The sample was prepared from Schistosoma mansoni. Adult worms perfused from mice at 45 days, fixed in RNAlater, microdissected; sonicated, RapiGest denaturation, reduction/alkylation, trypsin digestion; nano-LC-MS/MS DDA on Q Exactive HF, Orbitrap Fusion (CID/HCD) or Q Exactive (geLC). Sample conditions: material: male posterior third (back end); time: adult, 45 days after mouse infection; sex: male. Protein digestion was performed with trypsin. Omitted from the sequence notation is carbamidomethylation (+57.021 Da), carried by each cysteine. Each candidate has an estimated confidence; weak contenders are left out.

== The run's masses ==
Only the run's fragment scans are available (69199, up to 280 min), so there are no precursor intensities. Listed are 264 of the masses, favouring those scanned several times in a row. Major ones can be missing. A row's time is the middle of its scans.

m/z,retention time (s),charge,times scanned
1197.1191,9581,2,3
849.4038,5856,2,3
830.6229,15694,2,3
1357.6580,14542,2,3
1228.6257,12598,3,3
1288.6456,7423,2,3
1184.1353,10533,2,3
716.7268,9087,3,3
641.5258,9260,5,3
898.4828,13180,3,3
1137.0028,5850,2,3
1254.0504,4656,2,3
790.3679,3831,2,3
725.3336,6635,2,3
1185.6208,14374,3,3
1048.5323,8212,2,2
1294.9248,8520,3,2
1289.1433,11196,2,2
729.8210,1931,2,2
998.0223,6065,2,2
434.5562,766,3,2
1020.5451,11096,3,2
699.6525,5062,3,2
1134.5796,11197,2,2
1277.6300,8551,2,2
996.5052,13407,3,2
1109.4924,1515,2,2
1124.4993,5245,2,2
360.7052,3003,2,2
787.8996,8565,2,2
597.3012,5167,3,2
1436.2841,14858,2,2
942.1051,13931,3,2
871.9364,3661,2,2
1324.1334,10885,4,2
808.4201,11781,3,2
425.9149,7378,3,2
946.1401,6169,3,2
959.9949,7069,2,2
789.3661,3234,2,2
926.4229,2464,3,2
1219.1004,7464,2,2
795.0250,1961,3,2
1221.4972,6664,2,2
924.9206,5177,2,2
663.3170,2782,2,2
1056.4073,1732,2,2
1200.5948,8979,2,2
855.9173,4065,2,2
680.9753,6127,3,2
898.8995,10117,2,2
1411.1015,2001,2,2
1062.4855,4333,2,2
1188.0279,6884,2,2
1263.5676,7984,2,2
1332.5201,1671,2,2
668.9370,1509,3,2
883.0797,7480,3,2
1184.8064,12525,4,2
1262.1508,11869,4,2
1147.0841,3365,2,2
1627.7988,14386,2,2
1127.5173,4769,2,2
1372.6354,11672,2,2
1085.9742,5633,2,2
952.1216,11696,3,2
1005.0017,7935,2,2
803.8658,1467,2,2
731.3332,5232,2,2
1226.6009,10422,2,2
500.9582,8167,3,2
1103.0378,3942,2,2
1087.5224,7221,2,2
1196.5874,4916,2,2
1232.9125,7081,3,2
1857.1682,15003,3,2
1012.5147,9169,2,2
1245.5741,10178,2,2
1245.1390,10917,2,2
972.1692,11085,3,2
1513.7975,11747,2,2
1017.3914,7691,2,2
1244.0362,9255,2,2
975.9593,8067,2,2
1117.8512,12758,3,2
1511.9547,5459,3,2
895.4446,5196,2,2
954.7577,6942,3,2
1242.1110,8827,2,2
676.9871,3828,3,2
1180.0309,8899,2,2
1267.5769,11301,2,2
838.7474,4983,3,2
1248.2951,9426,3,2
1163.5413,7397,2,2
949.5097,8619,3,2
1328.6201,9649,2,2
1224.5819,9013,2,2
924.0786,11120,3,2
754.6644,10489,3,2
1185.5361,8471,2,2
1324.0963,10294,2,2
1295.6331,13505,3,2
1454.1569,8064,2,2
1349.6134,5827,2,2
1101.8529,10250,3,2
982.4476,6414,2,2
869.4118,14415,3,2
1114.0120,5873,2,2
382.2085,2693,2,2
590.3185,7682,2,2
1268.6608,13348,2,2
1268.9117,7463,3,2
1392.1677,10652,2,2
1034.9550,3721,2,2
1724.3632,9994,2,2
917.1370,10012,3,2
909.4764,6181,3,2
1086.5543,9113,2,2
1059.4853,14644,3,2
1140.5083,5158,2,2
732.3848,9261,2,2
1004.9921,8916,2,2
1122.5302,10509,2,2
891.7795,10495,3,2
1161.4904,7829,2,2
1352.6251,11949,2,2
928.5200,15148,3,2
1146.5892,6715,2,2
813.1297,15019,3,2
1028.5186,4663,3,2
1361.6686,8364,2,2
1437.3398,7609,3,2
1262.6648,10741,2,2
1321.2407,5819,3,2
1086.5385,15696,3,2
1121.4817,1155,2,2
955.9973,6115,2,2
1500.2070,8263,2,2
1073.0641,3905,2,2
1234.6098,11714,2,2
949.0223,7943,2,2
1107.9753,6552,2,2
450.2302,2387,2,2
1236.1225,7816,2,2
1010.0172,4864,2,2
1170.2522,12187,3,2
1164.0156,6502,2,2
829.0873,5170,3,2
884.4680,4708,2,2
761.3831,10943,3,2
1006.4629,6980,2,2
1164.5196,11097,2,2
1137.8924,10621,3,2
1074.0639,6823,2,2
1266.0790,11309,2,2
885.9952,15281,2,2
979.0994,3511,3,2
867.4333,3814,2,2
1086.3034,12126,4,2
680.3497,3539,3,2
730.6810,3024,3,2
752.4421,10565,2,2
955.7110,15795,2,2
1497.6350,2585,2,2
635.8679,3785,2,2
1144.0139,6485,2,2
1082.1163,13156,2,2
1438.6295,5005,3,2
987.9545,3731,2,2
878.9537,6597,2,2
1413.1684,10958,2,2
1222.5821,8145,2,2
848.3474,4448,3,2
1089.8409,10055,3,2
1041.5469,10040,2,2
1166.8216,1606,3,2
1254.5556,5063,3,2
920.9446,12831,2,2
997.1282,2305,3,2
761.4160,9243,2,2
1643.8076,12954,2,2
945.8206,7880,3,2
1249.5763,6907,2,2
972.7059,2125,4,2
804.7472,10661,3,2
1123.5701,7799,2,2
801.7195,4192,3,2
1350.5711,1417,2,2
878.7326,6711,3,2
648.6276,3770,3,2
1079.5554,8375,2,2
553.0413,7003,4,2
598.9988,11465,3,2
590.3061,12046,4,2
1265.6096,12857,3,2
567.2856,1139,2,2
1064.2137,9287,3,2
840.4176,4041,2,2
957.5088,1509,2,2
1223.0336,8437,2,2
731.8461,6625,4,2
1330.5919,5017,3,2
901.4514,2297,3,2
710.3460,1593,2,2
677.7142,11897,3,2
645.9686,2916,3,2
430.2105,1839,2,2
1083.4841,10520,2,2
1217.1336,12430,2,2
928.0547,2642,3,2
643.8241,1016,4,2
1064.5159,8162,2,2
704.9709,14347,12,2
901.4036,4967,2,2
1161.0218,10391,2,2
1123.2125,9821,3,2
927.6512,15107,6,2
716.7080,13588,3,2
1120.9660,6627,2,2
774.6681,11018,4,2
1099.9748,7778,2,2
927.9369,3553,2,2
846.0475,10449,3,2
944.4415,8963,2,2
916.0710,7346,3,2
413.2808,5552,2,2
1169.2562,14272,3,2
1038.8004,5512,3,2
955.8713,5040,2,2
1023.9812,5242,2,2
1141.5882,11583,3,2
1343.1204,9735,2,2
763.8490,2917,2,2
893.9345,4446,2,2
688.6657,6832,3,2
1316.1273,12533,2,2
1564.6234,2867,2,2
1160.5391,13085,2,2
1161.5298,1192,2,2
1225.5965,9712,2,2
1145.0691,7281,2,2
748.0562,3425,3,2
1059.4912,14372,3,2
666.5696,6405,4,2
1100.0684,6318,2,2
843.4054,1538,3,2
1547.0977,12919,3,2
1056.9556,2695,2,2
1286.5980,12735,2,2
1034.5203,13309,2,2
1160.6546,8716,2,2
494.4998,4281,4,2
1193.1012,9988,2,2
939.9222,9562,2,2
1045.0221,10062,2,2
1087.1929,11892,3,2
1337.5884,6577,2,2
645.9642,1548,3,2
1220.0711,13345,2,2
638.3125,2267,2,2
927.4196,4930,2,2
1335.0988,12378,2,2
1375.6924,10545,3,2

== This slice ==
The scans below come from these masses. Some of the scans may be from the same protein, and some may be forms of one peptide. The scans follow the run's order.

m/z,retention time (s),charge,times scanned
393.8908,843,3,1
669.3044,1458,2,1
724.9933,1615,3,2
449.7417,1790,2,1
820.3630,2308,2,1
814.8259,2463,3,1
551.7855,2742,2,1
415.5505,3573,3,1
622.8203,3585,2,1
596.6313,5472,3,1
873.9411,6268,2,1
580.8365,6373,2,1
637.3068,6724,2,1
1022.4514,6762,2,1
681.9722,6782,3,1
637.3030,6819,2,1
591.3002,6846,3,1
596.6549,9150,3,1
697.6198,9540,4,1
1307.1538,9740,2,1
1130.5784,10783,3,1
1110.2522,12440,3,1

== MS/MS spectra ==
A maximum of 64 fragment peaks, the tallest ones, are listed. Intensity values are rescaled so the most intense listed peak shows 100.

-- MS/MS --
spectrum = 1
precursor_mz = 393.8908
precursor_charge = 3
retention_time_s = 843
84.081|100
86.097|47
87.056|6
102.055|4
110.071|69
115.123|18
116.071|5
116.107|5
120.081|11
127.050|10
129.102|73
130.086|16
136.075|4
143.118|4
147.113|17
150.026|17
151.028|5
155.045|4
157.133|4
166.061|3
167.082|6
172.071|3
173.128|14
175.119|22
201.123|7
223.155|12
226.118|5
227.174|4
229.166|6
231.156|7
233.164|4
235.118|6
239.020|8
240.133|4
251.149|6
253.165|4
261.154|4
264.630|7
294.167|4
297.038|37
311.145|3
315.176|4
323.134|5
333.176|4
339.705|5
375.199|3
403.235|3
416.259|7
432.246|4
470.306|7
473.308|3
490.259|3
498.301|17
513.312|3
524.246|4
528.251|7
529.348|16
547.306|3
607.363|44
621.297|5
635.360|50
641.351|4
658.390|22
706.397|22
Assignments: y1 at 147.11, y2 at 261.15, y3 at 375.20, b4 at 498.30, b5 at 635.36, b6 at 706.40, b7++ at 403.24, y1-H2O at 129.10, y1-NH3 at 130.09, b2-NH3 at 253.17, a4 at 470.31, a5 at 607.36, imm. K-NH3 at 84.08, imm. L/I at 86.10, imm. N at 87.06, imm. E at 102.06, imm. H at 110.07
Best match: LRVEHAVNNK 0.99
Source protein: Putative arginine/serine-rich splicing factor (G4VRU2)

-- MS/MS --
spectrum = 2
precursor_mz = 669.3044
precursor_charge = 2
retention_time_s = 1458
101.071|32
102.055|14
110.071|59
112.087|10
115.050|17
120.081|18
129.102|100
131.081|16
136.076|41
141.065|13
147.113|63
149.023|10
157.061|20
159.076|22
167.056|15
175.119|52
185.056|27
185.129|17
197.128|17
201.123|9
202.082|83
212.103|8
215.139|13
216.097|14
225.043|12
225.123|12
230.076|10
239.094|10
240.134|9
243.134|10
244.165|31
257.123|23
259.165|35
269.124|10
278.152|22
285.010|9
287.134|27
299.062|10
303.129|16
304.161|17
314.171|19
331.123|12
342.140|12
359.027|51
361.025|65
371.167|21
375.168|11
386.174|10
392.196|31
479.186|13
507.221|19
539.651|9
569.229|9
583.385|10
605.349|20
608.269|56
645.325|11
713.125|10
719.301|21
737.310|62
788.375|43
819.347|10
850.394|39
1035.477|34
Assignments: y1 at 147.11, y2 at 278.15, y3 at 392.20, y4 at 507.22, y5 at 608.27, y6 at 737.31, y7 at 850.39, y9 at 1035.48, b2 at 202.08, b3 at 303.13, y1-H2O at 129.10, y3-NH3 at 375.17, y6-H2O at 719.30, b2-NH3 at 185.06, b4-H2O at 342.14, int(TGQ-H2O) at 269.12, int(TGQ) at 287.13, int(TDN) at 331.12, imm. Q at 101.07, imm. E at 102.06
Best match: SNTGQIETDNMK 0.99
Source protein: Caspase-3 (C4Q500)

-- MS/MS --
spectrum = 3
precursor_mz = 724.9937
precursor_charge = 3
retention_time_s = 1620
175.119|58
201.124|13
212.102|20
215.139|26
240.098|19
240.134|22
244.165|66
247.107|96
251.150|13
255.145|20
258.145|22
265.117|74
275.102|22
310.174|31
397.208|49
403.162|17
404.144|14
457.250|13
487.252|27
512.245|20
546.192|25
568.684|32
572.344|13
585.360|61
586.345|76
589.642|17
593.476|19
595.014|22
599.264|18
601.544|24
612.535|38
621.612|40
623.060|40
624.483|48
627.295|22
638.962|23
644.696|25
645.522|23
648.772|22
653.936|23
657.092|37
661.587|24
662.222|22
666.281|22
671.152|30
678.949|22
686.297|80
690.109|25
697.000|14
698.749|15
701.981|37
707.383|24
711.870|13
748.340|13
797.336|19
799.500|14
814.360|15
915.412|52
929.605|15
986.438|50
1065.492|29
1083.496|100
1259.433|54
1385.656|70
Assignments: y2 at 310.17, y3 at 397.21, y5 at 599.26, y6 at 686.30, y7 at 814.36, y8 at 915.41, y9 at 986.44, y10 at 1083.50, y14++ at 748.34, y7-NH3 at 797.34, y10-H2O at 1065.49, b2-H2O at 275.10, b3-H2O at 404.14, a2 at 265.12
Best match: EYEQKPNNSPATQSSDSYK 0.99
Source protein: Putative bcl2-associated athanogene (A0A3Q0KBW1)

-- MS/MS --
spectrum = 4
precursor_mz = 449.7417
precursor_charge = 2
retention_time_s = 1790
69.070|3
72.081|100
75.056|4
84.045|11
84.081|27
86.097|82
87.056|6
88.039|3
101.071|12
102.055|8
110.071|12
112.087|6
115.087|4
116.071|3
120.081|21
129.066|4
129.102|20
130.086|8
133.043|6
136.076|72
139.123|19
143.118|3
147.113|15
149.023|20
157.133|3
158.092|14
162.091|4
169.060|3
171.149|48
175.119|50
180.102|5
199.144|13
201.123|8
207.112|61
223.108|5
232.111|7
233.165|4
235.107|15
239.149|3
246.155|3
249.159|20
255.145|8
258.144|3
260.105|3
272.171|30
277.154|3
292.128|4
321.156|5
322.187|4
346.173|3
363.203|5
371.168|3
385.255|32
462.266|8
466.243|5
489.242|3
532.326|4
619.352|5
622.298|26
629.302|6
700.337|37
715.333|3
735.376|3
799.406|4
Assignments: y1 at 175.12, y3 at 466.24, y4 at 629.30, y5 at 700.34, y6 at 799.41, b2 at 199.14, y1-NH3 at 158.09, y2-NH3 at 321.16, a2 at 171.15, imm. V at 72.08, imm. Q-NH3 at 84.05, imm. Q at 101.07, imm. R-NH3 at 112.09, imm. Y at 136.08
Best match: VVAYQYR 0.99
Source protein: Caspase-3 (C4Q500)

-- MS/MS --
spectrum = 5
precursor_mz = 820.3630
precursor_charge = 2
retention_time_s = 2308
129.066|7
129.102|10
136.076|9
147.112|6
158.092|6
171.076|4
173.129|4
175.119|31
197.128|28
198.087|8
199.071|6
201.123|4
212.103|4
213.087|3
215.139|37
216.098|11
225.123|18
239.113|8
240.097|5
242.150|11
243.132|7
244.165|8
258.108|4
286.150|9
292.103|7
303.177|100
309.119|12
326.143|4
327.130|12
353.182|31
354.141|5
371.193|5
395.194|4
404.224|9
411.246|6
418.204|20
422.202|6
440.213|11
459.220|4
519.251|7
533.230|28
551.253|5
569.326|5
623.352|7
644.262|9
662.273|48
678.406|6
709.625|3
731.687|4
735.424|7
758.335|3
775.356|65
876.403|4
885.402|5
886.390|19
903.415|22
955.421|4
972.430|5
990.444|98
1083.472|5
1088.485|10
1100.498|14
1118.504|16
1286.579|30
Assignments: y1 at 175.12, y4 at 404.22, y5 at 519.25, y8 at 876.40, y10 at 1088.49, y12 at 1286.58, b2 at 239.11, b3 at 354.14, y1-NH3 at 158.09, a3 at 326.14
Best match: HTDPTPDEIDDASAR 0.90
Source protein: Serine/threonine kinase (G4VR00)

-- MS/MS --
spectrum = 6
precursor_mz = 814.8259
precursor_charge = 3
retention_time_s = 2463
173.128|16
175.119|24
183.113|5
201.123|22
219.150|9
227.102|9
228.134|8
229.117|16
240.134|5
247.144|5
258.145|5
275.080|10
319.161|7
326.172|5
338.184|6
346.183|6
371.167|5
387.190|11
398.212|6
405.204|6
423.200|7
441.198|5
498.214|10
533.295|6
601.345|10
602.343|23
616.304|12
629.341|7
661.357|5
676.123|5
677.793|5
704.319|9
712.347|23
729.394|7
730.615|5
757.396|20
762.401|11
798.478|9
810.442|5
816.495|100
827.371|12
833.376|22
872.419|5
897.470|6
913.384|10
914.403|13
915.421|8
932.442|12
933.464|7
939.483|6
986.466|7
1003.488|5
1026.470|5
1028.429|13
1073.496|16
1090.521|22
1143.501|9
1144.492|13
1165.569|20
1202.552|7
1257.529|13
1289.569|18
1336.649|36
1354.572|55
Assignments: none
Best match: no confident match

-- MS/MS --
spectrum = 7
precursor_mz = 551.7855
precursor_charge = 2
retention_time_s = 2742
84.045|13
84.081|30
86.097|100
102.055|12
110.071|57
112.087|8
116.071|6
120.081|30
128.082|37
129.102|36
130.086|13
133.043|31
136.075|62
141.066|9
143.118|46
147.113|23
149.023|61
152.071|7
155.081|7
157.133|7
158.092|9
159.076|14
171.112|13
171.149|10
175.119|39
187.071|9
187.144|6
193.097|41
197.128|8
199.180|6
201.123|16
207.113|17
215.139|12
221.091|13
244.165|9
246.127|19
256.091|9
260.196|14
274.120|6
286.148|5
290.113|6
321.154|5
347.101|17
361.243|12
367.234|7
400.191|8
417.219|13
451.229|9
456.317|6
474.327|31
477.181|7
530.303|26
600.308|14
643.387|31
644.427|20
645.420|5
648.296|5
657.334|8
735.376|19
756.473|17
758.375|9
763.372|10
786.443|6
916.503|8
Assignments: y1 at 175.12, y3 at 417.22, y4 at 530.30, y5 at 643.39, y6 at 756.47, y7 at 916.50, b2 at 187.07, b3 at 347.10, y1-NH3 at 158.09, y2-NH3 at 286.15, y3-NH3 at 400.19, a2 at 159.08, imm. E-H2O at 84.05, imm. L/I at 86.10, imm. E at 102.06, imm. R-NH3 at 112.09, imm. C(cam) at 133.04
Best match: GECILINQR 0.99
Source protein: Caspase-3 (C4Q500)

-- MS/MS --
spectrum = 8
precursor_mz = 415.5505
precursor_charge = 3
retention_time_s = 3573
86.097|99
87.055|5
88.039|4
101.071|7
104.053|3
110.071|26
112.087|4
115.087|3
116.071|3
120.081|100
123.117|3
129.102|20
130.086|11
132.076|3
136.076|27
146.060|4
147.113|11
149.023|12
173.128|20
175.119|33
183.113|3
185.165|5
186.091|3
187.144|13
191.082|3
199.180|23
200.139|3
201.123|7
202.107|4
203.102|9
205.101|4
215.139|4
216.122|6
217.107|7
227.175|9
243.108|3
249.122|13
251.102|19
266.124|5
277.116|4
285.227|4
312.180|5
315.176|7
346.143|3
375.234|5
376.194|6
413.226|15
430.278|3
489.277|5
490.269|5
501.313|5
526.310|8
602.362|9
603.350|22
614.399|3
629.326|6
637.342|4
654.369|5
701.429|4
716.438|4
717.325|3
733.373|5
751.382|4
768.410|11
Assignments: y1 at 175.12, y2 at 312.18, y3 at 413.23, y4 at 526.31, y5 at 654.37, y6 at 768.41, b2 at 277.12, y5-NH3 at 637.34, y6-NH3 at 751.38, y6-NH3++ at 376.19, b3-H2O at 346.14, a2 at 249.12, int(SL-CO) at 173.13, int(SL-H2O) at 183.11, int(LT-CO) at 187.14, int(SL) at 201.12, int(LT) at 215.14, int(NQ) at 243.11, imm. L/I at 86.10, imm. N at 87.06, imm. Q at 101.07, imm. H at 110.07, imm. R-NH3 at 112.09, imm. F at 120.08
Best match: FESLNQLTHR 0.99
Source protein: RPN13_C domain-containing protein (A0A5K4FC42)

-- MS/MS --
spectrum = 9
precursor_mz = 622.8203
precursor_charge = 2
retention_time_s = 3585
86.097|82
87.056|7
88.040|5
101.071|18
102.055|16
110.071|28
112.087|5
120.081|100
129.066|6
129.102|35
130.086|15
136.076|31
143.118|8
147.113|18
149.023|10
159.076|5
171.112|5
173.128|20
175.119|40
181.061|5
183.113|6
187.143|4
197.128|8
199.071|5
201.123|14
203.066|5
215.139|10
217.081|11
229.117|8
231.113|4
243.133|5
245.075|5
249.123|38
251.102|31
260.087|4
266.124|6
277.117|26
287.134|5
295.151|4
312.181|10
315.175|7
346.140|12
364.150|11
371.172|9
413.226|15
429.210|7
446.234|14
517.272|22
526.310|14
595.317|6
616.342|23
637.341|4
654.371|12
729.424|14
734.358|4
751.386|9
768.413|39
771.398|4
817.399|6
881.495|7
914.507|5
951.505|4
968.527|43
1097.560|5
Same neutral mass as scan 8, at another charge and at about the same time. Shared peaks include that scan's b2, y1, y2, y3, y4, y5 and y6.
Assignments: y1 at 175.12, y2 at 312.18, y3 at 413.23, y4 at 526.31, y5 at 654.37, y6 at 768.41, y7 at 881.50, y8 at 968.53, y9 at 1097.56, b2 at 277.12, b3 at 364.15, y2-NH3 at 295.15, y5-NH3 at 637.34, y6-NH3 at 751.39, y8-NH3 at 951.51, b3-H2O at 346.14, a2 at 249.12, int(SL-CO) at 173.13, int(SL-H2O) at 183.11, int(LT-CO) at 187.14, int(LT-H2O) at 197.13, int(ES-H2O) at 199.07, int(SL) at 201.12, int(LT) at 215.14, int(ES) at 217.08, imm. L/I at 86.10, imm. N at 87.06, imm. Q at 101.07, imm. E at 102.06, imm. H at 110.07, imm. R-NH3 at 112.09, imm. F at 120.08
Best match: FESLNQLTHR 0.99
Source protein: RPN13_C domain-containing protein (A0A5K4FC42)

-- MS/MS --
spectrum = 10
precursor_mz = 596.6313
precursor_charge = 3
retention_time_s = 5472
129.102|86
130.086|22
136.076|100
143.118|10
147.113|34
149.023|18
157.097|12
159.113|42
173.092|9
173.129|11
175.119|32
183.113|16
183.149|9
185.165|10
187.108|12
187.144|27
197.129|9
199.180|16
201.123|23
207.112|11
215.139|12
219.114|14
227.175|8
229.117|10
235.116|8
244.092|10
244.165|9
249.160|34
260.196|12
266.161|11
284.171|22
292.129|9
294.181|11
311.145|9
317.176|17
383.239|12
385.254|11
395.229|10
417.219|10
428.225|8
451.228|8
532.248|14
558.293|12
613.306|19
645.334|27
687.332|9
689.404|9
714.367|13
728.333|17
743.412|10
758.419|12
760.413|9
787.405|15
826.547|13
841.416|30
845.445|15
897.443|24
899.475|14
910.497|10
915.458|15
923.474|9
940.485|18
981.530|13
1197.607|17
Assignments: y1 at 147.11, y2 at 284.17, y3 at 383.24, y8 at 910.50, y9 at 981.53, y11 at 1197.61, b2 at 157.10, y1-NH3 at 130.09, y2-H2O at 266.16, a2 at 129.10, int(DAG) at 244.09
Best match: GVSTM[Oxidation]VTDAGEDLIVHK 0.90
Source protein: Caspase-3 (C4Q500)

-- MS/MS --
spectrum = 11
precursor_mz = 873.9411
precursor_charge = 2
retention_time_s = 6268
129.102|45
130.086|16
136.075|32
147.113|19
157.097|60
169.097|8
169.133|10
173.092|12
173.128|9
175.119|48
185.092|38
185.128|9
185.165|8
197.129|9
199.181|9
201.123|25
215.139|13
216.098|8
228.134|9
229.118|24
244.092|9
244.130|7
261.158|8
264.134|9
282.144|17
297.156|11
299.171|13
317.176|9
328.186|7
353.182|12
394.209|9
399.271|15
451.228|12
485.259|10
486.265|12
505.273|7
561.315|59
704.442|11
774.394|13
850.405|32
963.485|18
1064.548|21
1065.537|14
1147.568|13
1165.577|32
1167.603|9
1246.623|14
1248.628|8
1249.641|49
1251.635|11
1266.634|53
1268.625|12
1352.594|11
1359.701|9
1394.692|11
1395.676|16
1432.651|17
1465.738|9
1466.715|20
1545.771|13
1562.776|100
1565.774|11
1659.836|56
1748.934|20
Assignments: y1 at 175.12, y4 at 561.32, y7 at 850.41, y8 at 963.49, y9 at 1064.55, y10 at 1165.58, y11 at 1266.63, y12 at 1394.69, y13 at 1465.74, y14 at 1562.78, y15 at 1659.84, b2 at 185.09, b3 at 282.14, b4 at 353.18, y10-H2O at 1147.57, y11-H2O at 1248.63, b3-H2O at 264.13, a2 at 157.10, int(PA) at 169.10, int(LS-CO) at 173.13, int(TL-H2O) at 197.13, int(LS) at 201.12, int(TL) at 215.14, int(PAQ) at 297.16, int(PPAQ) at 394.21
Best match: SPPAQTTTLSSDWLSR 0.90
Source protein: RPN13_C domain-containing protein (A0A5K4FC42)

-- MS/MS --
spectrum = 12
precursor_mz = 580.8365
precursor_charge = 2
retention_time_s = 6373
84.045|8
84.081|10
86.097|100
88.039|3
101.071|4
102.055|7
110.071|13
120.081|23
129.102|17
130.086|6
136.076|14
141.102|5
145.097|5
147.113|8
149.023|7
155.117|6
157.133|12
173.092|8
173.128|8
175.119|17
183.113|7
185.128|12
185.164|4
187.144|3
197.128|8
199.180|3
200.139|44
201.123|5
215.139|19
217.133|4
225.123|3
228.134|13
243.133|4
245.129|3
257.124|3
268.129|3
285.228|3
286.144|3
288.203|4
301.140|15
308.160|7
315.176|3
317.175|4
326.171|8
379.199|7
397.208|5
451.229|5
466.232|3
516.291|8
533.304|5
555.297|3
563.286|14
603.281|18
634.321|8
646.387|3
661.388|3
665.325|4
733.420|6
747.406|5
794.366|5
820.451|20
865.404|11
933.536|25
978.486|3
Assignments: y1 at 175.12, y2 at 288.20, y5 at 533.30, y6 at 646.39, y7 at 733.42, y8 at 820.45, y9 at 933.54, b2 at 228.13, a2 at 200.14, imm. L/I at 86.10
Best match: NILSSISTGIR 0.99
Source protein: RPN13_C domain-containing protein (A0A5K4FC42)

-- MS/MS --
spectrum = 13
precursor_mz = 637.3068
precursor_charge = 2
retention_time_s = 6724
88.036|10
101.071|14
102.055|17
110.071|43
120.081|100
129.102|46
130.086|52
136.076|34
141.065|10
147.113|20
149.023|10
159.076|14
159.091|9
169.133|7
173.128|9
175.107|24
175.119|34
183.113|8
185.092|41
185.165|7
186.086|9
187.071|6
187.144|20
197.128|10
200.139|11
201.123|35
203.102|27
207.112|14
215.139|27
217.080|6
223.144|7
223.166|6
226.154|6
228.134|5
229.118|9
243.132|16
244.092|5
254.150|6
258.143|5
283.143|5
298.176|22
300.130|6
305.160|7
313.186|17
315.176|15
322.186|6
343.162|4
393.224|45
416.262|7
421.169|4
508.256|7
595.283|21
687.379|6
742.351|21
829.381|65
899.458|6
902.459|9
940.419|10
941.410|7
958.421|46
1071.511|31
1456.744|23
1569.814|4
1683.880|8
Assignments: y1 at 175.12, y2 at 322.19, y3 at 393.22, y4 at 508.26, y5 at 595.28, y6 at 742.35, y7 at 829.38, y8 at 958.42, y9 at 1071.51, b2 at 203.10, y2-NH3 at 305.16, y8-H2O at 940.42, b2-H2O at 185.09, b3-H2O at 298.18, a2 at 175.11, int(DA-CO) at 159.08, int(DA) at 187.07, int(TL-CO) at 187.14, int(TL-H2O) at 197.13, int(TL) at 215.14, int(ES) at 217.08, int(LE) at 243.13, int(FSDA) at 421.17, imm. E at 102.06, imm. F at 120.08
Best match: TTLESFSDAFR 0.99
Source protein: RPN13_C domain-containing protein (A0A5K4FC42)
Probably co-isolated: DLNISSNIRPDVGDLQR, charge 3, m/z 638.00; its peaks: b2 at 229.12, b3 at 343.16, y3 at 416.26, y6 at 687.38, y8 at 899.46, y13 at 1456.74, y15 at 1683.88

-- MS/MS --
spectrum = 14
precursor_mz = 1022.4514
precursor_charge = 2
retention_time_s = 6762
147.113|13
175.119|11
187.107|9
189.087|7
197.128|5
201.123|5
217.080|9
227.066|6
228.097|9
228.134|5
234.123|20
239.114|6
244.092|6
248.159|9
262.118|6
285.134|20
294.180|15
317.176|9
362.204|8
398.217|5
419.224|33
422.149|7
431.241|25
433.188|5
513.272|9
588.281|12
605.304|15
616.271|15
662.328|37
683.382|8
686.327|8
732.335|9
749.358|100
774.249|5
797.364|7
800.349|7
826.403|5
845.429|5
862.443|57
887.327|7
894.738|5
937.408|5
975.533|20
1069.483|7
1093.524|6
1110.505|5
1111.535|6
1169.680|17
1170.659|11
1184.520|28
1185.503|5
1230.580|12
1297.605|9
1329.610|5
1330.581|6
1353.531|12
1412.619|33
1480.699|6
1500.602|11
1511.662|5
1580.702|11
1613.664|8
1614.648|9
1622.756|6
Assignments: y1 at 147.11, y2 at 294.18, y3 at 431.24, y9 at 1093.52, y10 at 1230.58, y14 at 1622.76, b2 at 262.12, b3 at 422.15, b12 at 1353.53, b13 at 1500.60, b14 at 1613.66, y7-H2O at 845.43, a2 at 234.12
Best match: NFCGSFTHETGDFIHFK 0.99
Source protein: Dynein light chain (G4V850)

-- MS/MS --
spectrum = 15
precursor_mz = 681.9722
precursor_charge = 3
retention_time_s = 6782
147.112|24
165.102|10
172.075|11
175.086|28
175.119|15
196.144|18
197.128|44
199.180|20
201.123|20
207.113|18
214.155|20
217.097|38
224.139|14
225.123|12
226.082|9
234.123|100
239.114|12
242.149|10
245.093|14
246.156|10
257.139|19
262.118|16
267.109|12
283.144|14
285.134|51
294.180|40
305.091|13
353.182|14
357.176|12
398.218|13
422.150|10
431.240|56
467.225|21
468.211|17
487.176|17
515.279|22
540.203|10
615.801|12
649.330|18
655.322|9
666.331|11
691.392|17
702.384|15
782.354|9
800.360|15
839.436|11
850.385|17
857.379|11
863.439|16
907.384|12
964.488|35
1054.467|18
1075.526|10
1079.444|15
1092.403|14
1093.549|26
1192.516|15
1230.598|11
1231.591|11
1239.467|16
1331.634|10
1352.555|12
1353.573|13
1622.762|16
Same neutral mass as scan 14, at another charge and at about the same time. The peaks in common include that scan's b2, b3, y1, y2, y3, y10 and y14.
Assignments: y1 at 147.11, y2 at 294.18, y3 at 431.24, y5 at 691.39, y7 at 863.44, y8 at 964.49, y9 at 1093.55, y10 at 1230.60, y10++ at 615.80, y11 at 1331.63, y11++ at 666.33, y14 at 1622.76, b2 at 262.12, b3 at 422.15, y9-H2O at 1075.53, b2-NH3 at 245.09, a2 at 234.12, int(CGS) at 305.09, int(FIH) at 398.22, y10 isotope at 1231.59
Best match: NFCGSFTHETGDFIHFK 0.99
Source protein: Dynein light chain (G4V850)

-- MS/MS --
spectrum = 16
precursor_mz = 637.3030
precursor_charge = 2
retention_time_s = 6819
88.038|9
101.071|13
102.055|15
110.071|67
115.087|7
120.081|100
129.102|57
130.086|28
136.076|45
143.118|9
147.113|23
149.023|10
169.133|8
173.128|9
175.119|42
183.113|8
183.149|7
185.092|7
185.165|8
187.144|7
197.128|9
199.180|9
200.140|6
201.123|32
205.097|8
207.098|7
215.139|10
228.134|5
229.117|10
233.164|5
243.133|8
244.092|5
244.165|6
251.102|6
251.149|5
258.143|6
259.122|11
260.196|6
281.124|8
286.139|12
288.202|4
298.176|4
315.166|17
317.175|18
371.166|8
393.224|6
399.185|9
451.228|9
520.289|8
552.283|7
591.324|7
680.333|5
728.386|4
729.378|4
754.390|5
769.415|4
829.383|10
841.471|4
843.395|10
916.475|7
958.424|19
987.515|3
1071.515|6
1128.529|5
The same precursor as scan 13, but 2 min later. Shared peaks include scan 13's y1, y3, y7, y8 and y9.
Assignments: y1 at 175.12, y3 at 393.22, y7 at 829.38, y8 at 958.42, y9 at 1071.52, b2-H2O at 185.09, b3-H2O at 298.18, imm. D at 88.04, imm. E at 102.06, imm. F at 120.08
Best match: TTLESFSDAFR 0.99
Source protein: RPN13_C domain-containing protein (A0A5K4FC42)

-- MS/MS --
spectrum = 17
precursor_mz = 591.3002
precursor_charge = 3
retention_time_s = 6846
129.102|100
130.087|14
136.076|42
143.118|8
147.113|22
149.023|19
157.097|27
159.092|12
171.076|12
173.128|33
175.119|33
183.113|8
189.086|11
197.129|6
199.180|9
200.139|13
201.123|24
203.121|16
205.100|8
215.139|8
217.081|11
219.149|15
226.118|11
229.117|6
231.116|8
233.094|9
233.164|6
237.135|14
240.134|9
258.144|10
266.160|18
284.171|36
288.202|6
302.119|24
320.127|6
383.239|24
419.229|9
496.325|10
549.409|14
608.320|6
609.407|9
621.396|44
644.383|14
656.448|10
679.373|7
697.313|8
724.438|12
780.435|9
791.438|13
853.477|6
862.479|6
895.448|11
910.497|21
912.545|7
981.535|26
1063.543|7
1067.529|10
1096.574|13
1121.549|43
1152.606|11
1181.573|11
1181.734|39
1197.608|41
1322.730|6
Compared with scan 10, the neutral mass is about 15.99 Da lighter. Recurring here: that scan's b2, y1, y2, y3, y8, y9 and y11.
Assignments: y1 at 147.11, y2 at 284.17, y3 at 383.24, y4 at 496.33, y5 at 609.41, y6 at 724.44, y7 at 853.48, y8 at 910.50, y9 at 981.54, y11 at 1197.61, b2 at 157.10, y1-NH3 at 130.09, y2-H2O at 266.16, b3-H2O at 226.12, a2 at 129.10, int(STM-H2O) at 302.12, int(STM) at 320.13
Best match: GVSTMVTDAGEDLIVHK 0.99
Source protein: Caspase-3 (C4Q500)

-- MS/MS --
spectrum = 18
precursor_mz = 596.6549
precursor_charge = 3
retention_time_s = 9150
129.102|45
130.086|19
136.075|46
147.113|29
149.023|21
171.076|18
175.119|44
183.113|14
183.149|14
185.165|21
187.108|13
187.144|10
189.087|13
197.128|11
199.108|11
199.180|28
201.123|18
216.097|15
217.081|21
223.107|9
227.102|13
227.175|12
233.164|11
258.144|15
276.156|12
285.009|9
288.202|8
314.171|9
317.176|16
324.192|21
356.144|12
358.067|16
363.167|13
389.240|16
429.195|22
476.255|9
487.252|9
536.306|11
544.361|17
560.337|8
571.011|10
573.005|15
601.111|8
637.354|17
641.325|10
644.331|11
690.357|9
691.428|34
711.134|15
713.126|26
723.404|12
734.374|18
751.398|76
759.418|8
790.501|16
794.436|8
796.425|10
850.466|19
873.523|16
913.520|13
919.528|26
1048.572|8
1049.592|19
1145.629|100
Assignments: y1 at 175.12, y5 at 544.36, y6 at 691.43, y7 at 790.50, y8 at 919.53, y9 at 1048.57, y10 at 1145.63, b2 at 217.08, a2 at 189.09, int(VDV) at 314.17, int(PEE) at 356.14, int(DVDV) at 429.20
Best match: TDVDVLPEEVFGALKR 0.99
Source protein: Putative gtp-binding protein (I) alpha-2 subunit, gnai2 (G4VHF0)

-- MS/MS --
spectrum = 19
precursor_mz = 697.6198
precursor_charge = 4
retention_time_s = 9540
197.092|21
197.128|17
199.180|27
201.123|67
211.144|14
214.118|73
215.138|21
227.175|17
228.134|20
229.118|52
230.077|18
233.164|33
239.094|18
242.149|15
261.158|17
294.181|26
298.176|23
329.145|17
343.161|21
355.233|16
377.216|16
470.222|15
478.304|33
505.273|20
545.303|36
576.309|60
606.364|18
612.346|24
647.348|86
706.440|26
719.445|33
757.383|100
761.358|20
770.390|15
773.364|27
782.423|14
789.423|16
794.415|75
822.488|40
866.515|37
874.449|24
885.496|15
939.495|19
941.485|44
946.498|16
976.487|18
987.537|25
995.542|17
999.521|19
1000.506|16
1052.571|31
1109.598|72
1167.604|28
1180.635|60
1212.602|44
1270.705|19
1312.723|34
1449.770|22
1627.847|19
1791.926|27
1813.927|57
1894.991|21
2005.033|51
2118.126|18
Assignments: y4 at 545.30, y6 at 757.38, y8 at 999.52, y11 at 1312.72, y12 at 1449.77, y15 at 1791.93, y17 at 2005.03, y18 at 2118.13, b2 at 229.12, a2 at 201.12, int(NDV) at 329.15, int(LND) at 343.16
Best match: VELNDVLNVDNLHSLLNKPDIQER 0.90
Source protein: RPN13_C domain-containing protein (A0A5K4FC42)

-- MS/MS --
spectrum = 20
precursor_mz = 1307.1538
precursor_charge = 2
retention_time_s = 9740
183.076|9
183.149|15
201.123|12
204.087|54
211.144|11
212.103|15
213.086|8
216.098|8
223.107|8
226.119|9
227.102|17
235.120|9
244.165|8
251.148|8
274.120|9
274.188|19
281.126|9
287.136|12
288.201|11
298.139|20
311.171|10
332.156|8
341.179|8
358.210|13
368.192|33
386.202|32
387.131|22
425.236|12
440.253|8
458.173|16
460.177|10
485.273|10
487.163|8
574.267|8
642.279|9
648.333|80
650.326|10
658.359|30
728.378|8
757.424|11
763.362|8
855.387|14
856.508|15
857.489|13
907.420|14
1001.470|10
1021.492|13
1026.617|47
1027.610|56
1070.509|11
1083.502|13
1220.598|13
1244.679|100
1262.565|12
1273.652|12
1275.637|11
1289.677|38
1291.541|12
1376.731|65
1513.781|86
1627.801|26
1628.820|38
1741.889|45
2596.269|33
Assignments: none
Best match: none found
Seems to contain ions of: TGGVAVPLVDPNQFALQGSDPQEFK, charge 2, m/z 1307.66; its peaks: b3 at 216.10, b5 at 386.20, b6 at 485.27, y5 at 648.33, y6 at 763.36, y8 at 907.42

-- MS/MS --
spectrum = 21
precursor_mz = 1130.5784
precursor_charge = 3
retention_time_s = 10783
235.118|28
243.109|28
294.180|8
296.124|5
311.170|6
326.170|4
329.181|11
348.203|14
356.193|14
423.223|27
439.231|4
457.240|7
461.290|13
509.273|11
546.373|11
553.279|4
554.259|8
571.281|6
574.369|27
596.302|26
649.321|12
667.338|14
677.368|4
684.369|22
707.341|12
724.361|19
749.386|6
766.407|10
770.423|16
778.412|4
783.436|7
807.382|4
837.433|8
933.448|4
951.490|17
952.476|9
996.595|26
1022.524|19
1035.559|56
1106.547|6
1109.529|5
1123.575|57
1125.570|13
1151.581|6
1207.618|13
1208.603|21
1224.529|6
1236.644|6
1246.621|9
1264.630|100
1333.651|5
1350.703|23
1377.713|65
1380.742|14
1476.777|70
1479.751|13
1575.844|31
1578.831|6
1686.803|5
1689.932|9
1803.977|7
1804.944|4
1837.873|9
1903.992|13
Assignments: y2 at 294.18, y4 at 509.27, y5 at 596.30, y6 at 724.36, y7 at 837.43, y8 at 951.49, y9 at 1022.52, y10 at 1123.58, y11 at 1236.64, y12 at 1350.70, y13 at 1479.75, b4 at 461.29, b5 at 574.37, b9 at 996.60, b13 at 1380.74, y6-NH3 at 707.34, y10-NH3 at 1106.55, y10-H2O++ at 553.28, y12-NH3 at 1333.65, y12-NH3++ at 667.34, b21-NH3++ at 1125.57, a5 at 546.37, int(NIT-H2O) at 311.17, int(PLD) at 326.17, int(NIT) at 329.18, int(LPH) at 348.20, int(PPLD) at 423.22, int(PPLDPE) at 649.32
Best match: LLPHLPPLDPESASTNDLENITANIQSSQFK 0.99
Source protein: RPN13_C domain-containing protein (A0A5K4FC42)
Probably co-isolated: NQITNLVVIGGDGSLTGANLFR, charge 2, m/z 1130.11; its peaks: b2 at 243.11, b3 at 356.19, b4 at 457.24, b5 at 571.28, y6 at 677.37, b6 at 684.37, b7 at 783.44, y10 at 1035.56, y13 at 1264.63, y14 at 1377.71, y15 at 1476.78, y16 at 1575.84

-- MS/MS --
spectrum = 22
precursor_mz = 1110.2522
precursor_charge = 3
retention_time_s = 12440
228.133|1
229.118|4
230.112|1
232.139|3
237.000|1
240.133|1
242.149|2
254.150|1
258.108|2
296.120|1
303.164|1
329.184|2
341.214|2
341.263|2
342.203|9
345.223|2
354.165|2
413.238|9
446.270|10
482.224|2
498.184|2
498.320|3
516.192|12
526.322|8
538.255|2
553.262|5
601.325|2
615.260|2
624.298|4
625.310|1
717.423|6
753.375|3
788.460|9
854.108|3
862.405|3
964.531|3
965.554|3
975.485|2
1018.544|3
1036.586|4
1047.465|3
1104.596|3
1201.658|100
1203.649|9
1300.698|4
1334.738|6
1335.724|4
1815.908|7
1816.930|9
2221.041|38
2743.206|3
Assignments: y2 at 232.14, y3 at 345.22, y4 at 446.27, y7 at 717.42, y8 at 788.46, y11 at 1104.60, y12 at 1201.66, y12++ at 601.33, y18 at 1815.91, b2 at 229.12, b3 at 342.20, b4 at 413.24, b5 at 526.32, int(GLG) at 228.13, int(TQ) at 230.11, int(PSESD) at 516.19, int(PSESDV) at 615.26
Best match: DILALLSM[Oxidation]GVGLGSGLPSESDVPSTQATAVTIGR 0.90
Source protein: RPN13_C domain-containing protein (A0A5K4FC42)

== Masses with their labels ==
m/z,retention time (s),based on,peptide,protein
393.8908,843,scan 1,LRVEHAVNNK,Putative arginine/serine-rich splicing factor (G4VRU2)
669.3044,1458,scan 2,SNTGQIETDNMK,Caspase-3 (C4Q500)
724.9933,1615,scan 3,EYEQKPNNSPATQSSDSYK,Putative bcl2-associated athanogene (A0A3Q0KBW1)
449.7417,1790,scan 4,VVAYQYR,Caspase-3 (C4Q500)
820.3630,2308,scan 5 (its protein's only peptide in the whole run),HTDPTPDEIDDASAR,Serine/threonine kinase (G4VR00) (rests on one peptide)
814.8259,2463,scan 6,unlabelled,-
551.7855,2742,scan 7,GECILINQR,Caspase-3 (C4Q500)
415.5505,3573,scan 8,FESLNQLTHR,RPN13_C domain-containing protein (A0A5K4FC42)
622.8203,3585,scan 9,FESLNQLTHR,RPN13_C domain-containing protein (A0A5K4FC42)
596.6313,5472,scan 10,GVSTM[Oxidation]VTDAGEDLIVHK,Caspase-3 (C4Q500)
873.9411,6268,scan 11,SPPAQTTTLSSDWLSR,RPN13_C domain-containing protein (A0A5K4FC42)
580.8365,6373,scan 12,NILSSISTGIR,RPN13_C domain-containing protein (A0A5K4FC42)
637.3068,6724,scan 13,TTLESFSDAFR,RPN13_C domain-containing protein (A0A5K4FC42)
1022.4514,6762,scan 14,NFCGSFTHETGDFIHFK,Dynein light chain (G4V850)
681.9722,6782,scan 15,NFCGSFTHETGDFIHFK,Dynein light chain (G4V850)
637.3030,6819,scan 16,TTLESFSDAFR,RPN13_C domain-containing protein (A0A5K4FC42)
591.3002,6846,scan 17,GVSTMVTDAGEDLIVHK,Caspase-3 (C4Q500)
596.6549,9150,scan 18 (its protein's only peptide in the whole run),TDVDVLPEEVFGALKR,"Putative gtp-binding protein (I) alpha-2 subunit, gnai2 (G4VHF0) (rests on one peptide)"
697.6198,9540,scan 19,VELNDVLNVDNLHSLLNKPDIQER,RPN13_C domain-containing protein (A0A5K4FC42)
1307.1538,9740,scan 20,unlabelled,-
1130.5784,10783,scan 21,LLPHLPPLDPESASTNDLENITANIQSSQFK,RPN13_C domain-containing protein (A0A5K4FC42)
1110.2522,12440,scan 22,DILALLSM[Oxidation]GVGLGSGLPSESDVPSTQATAVTIGR,RPN13_C domain-containing protein (A0A5K4FC42)

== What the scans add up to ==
- Scans 2, 4, 7, 10 and 17: 4 peptides of Caspase-3 (C4Q500). These scans cover residues 57-65, 183-199 and 258-276 of its 296 residues.
- Scans 8, 9, 11, 12, 13, 16, 19, 21 and 22: 7 peptides of RPN13_C domain-containing protein (A0A5K4FC42). These scans cover residues 126-185, 242-252 and 260-325 of its 420 residues.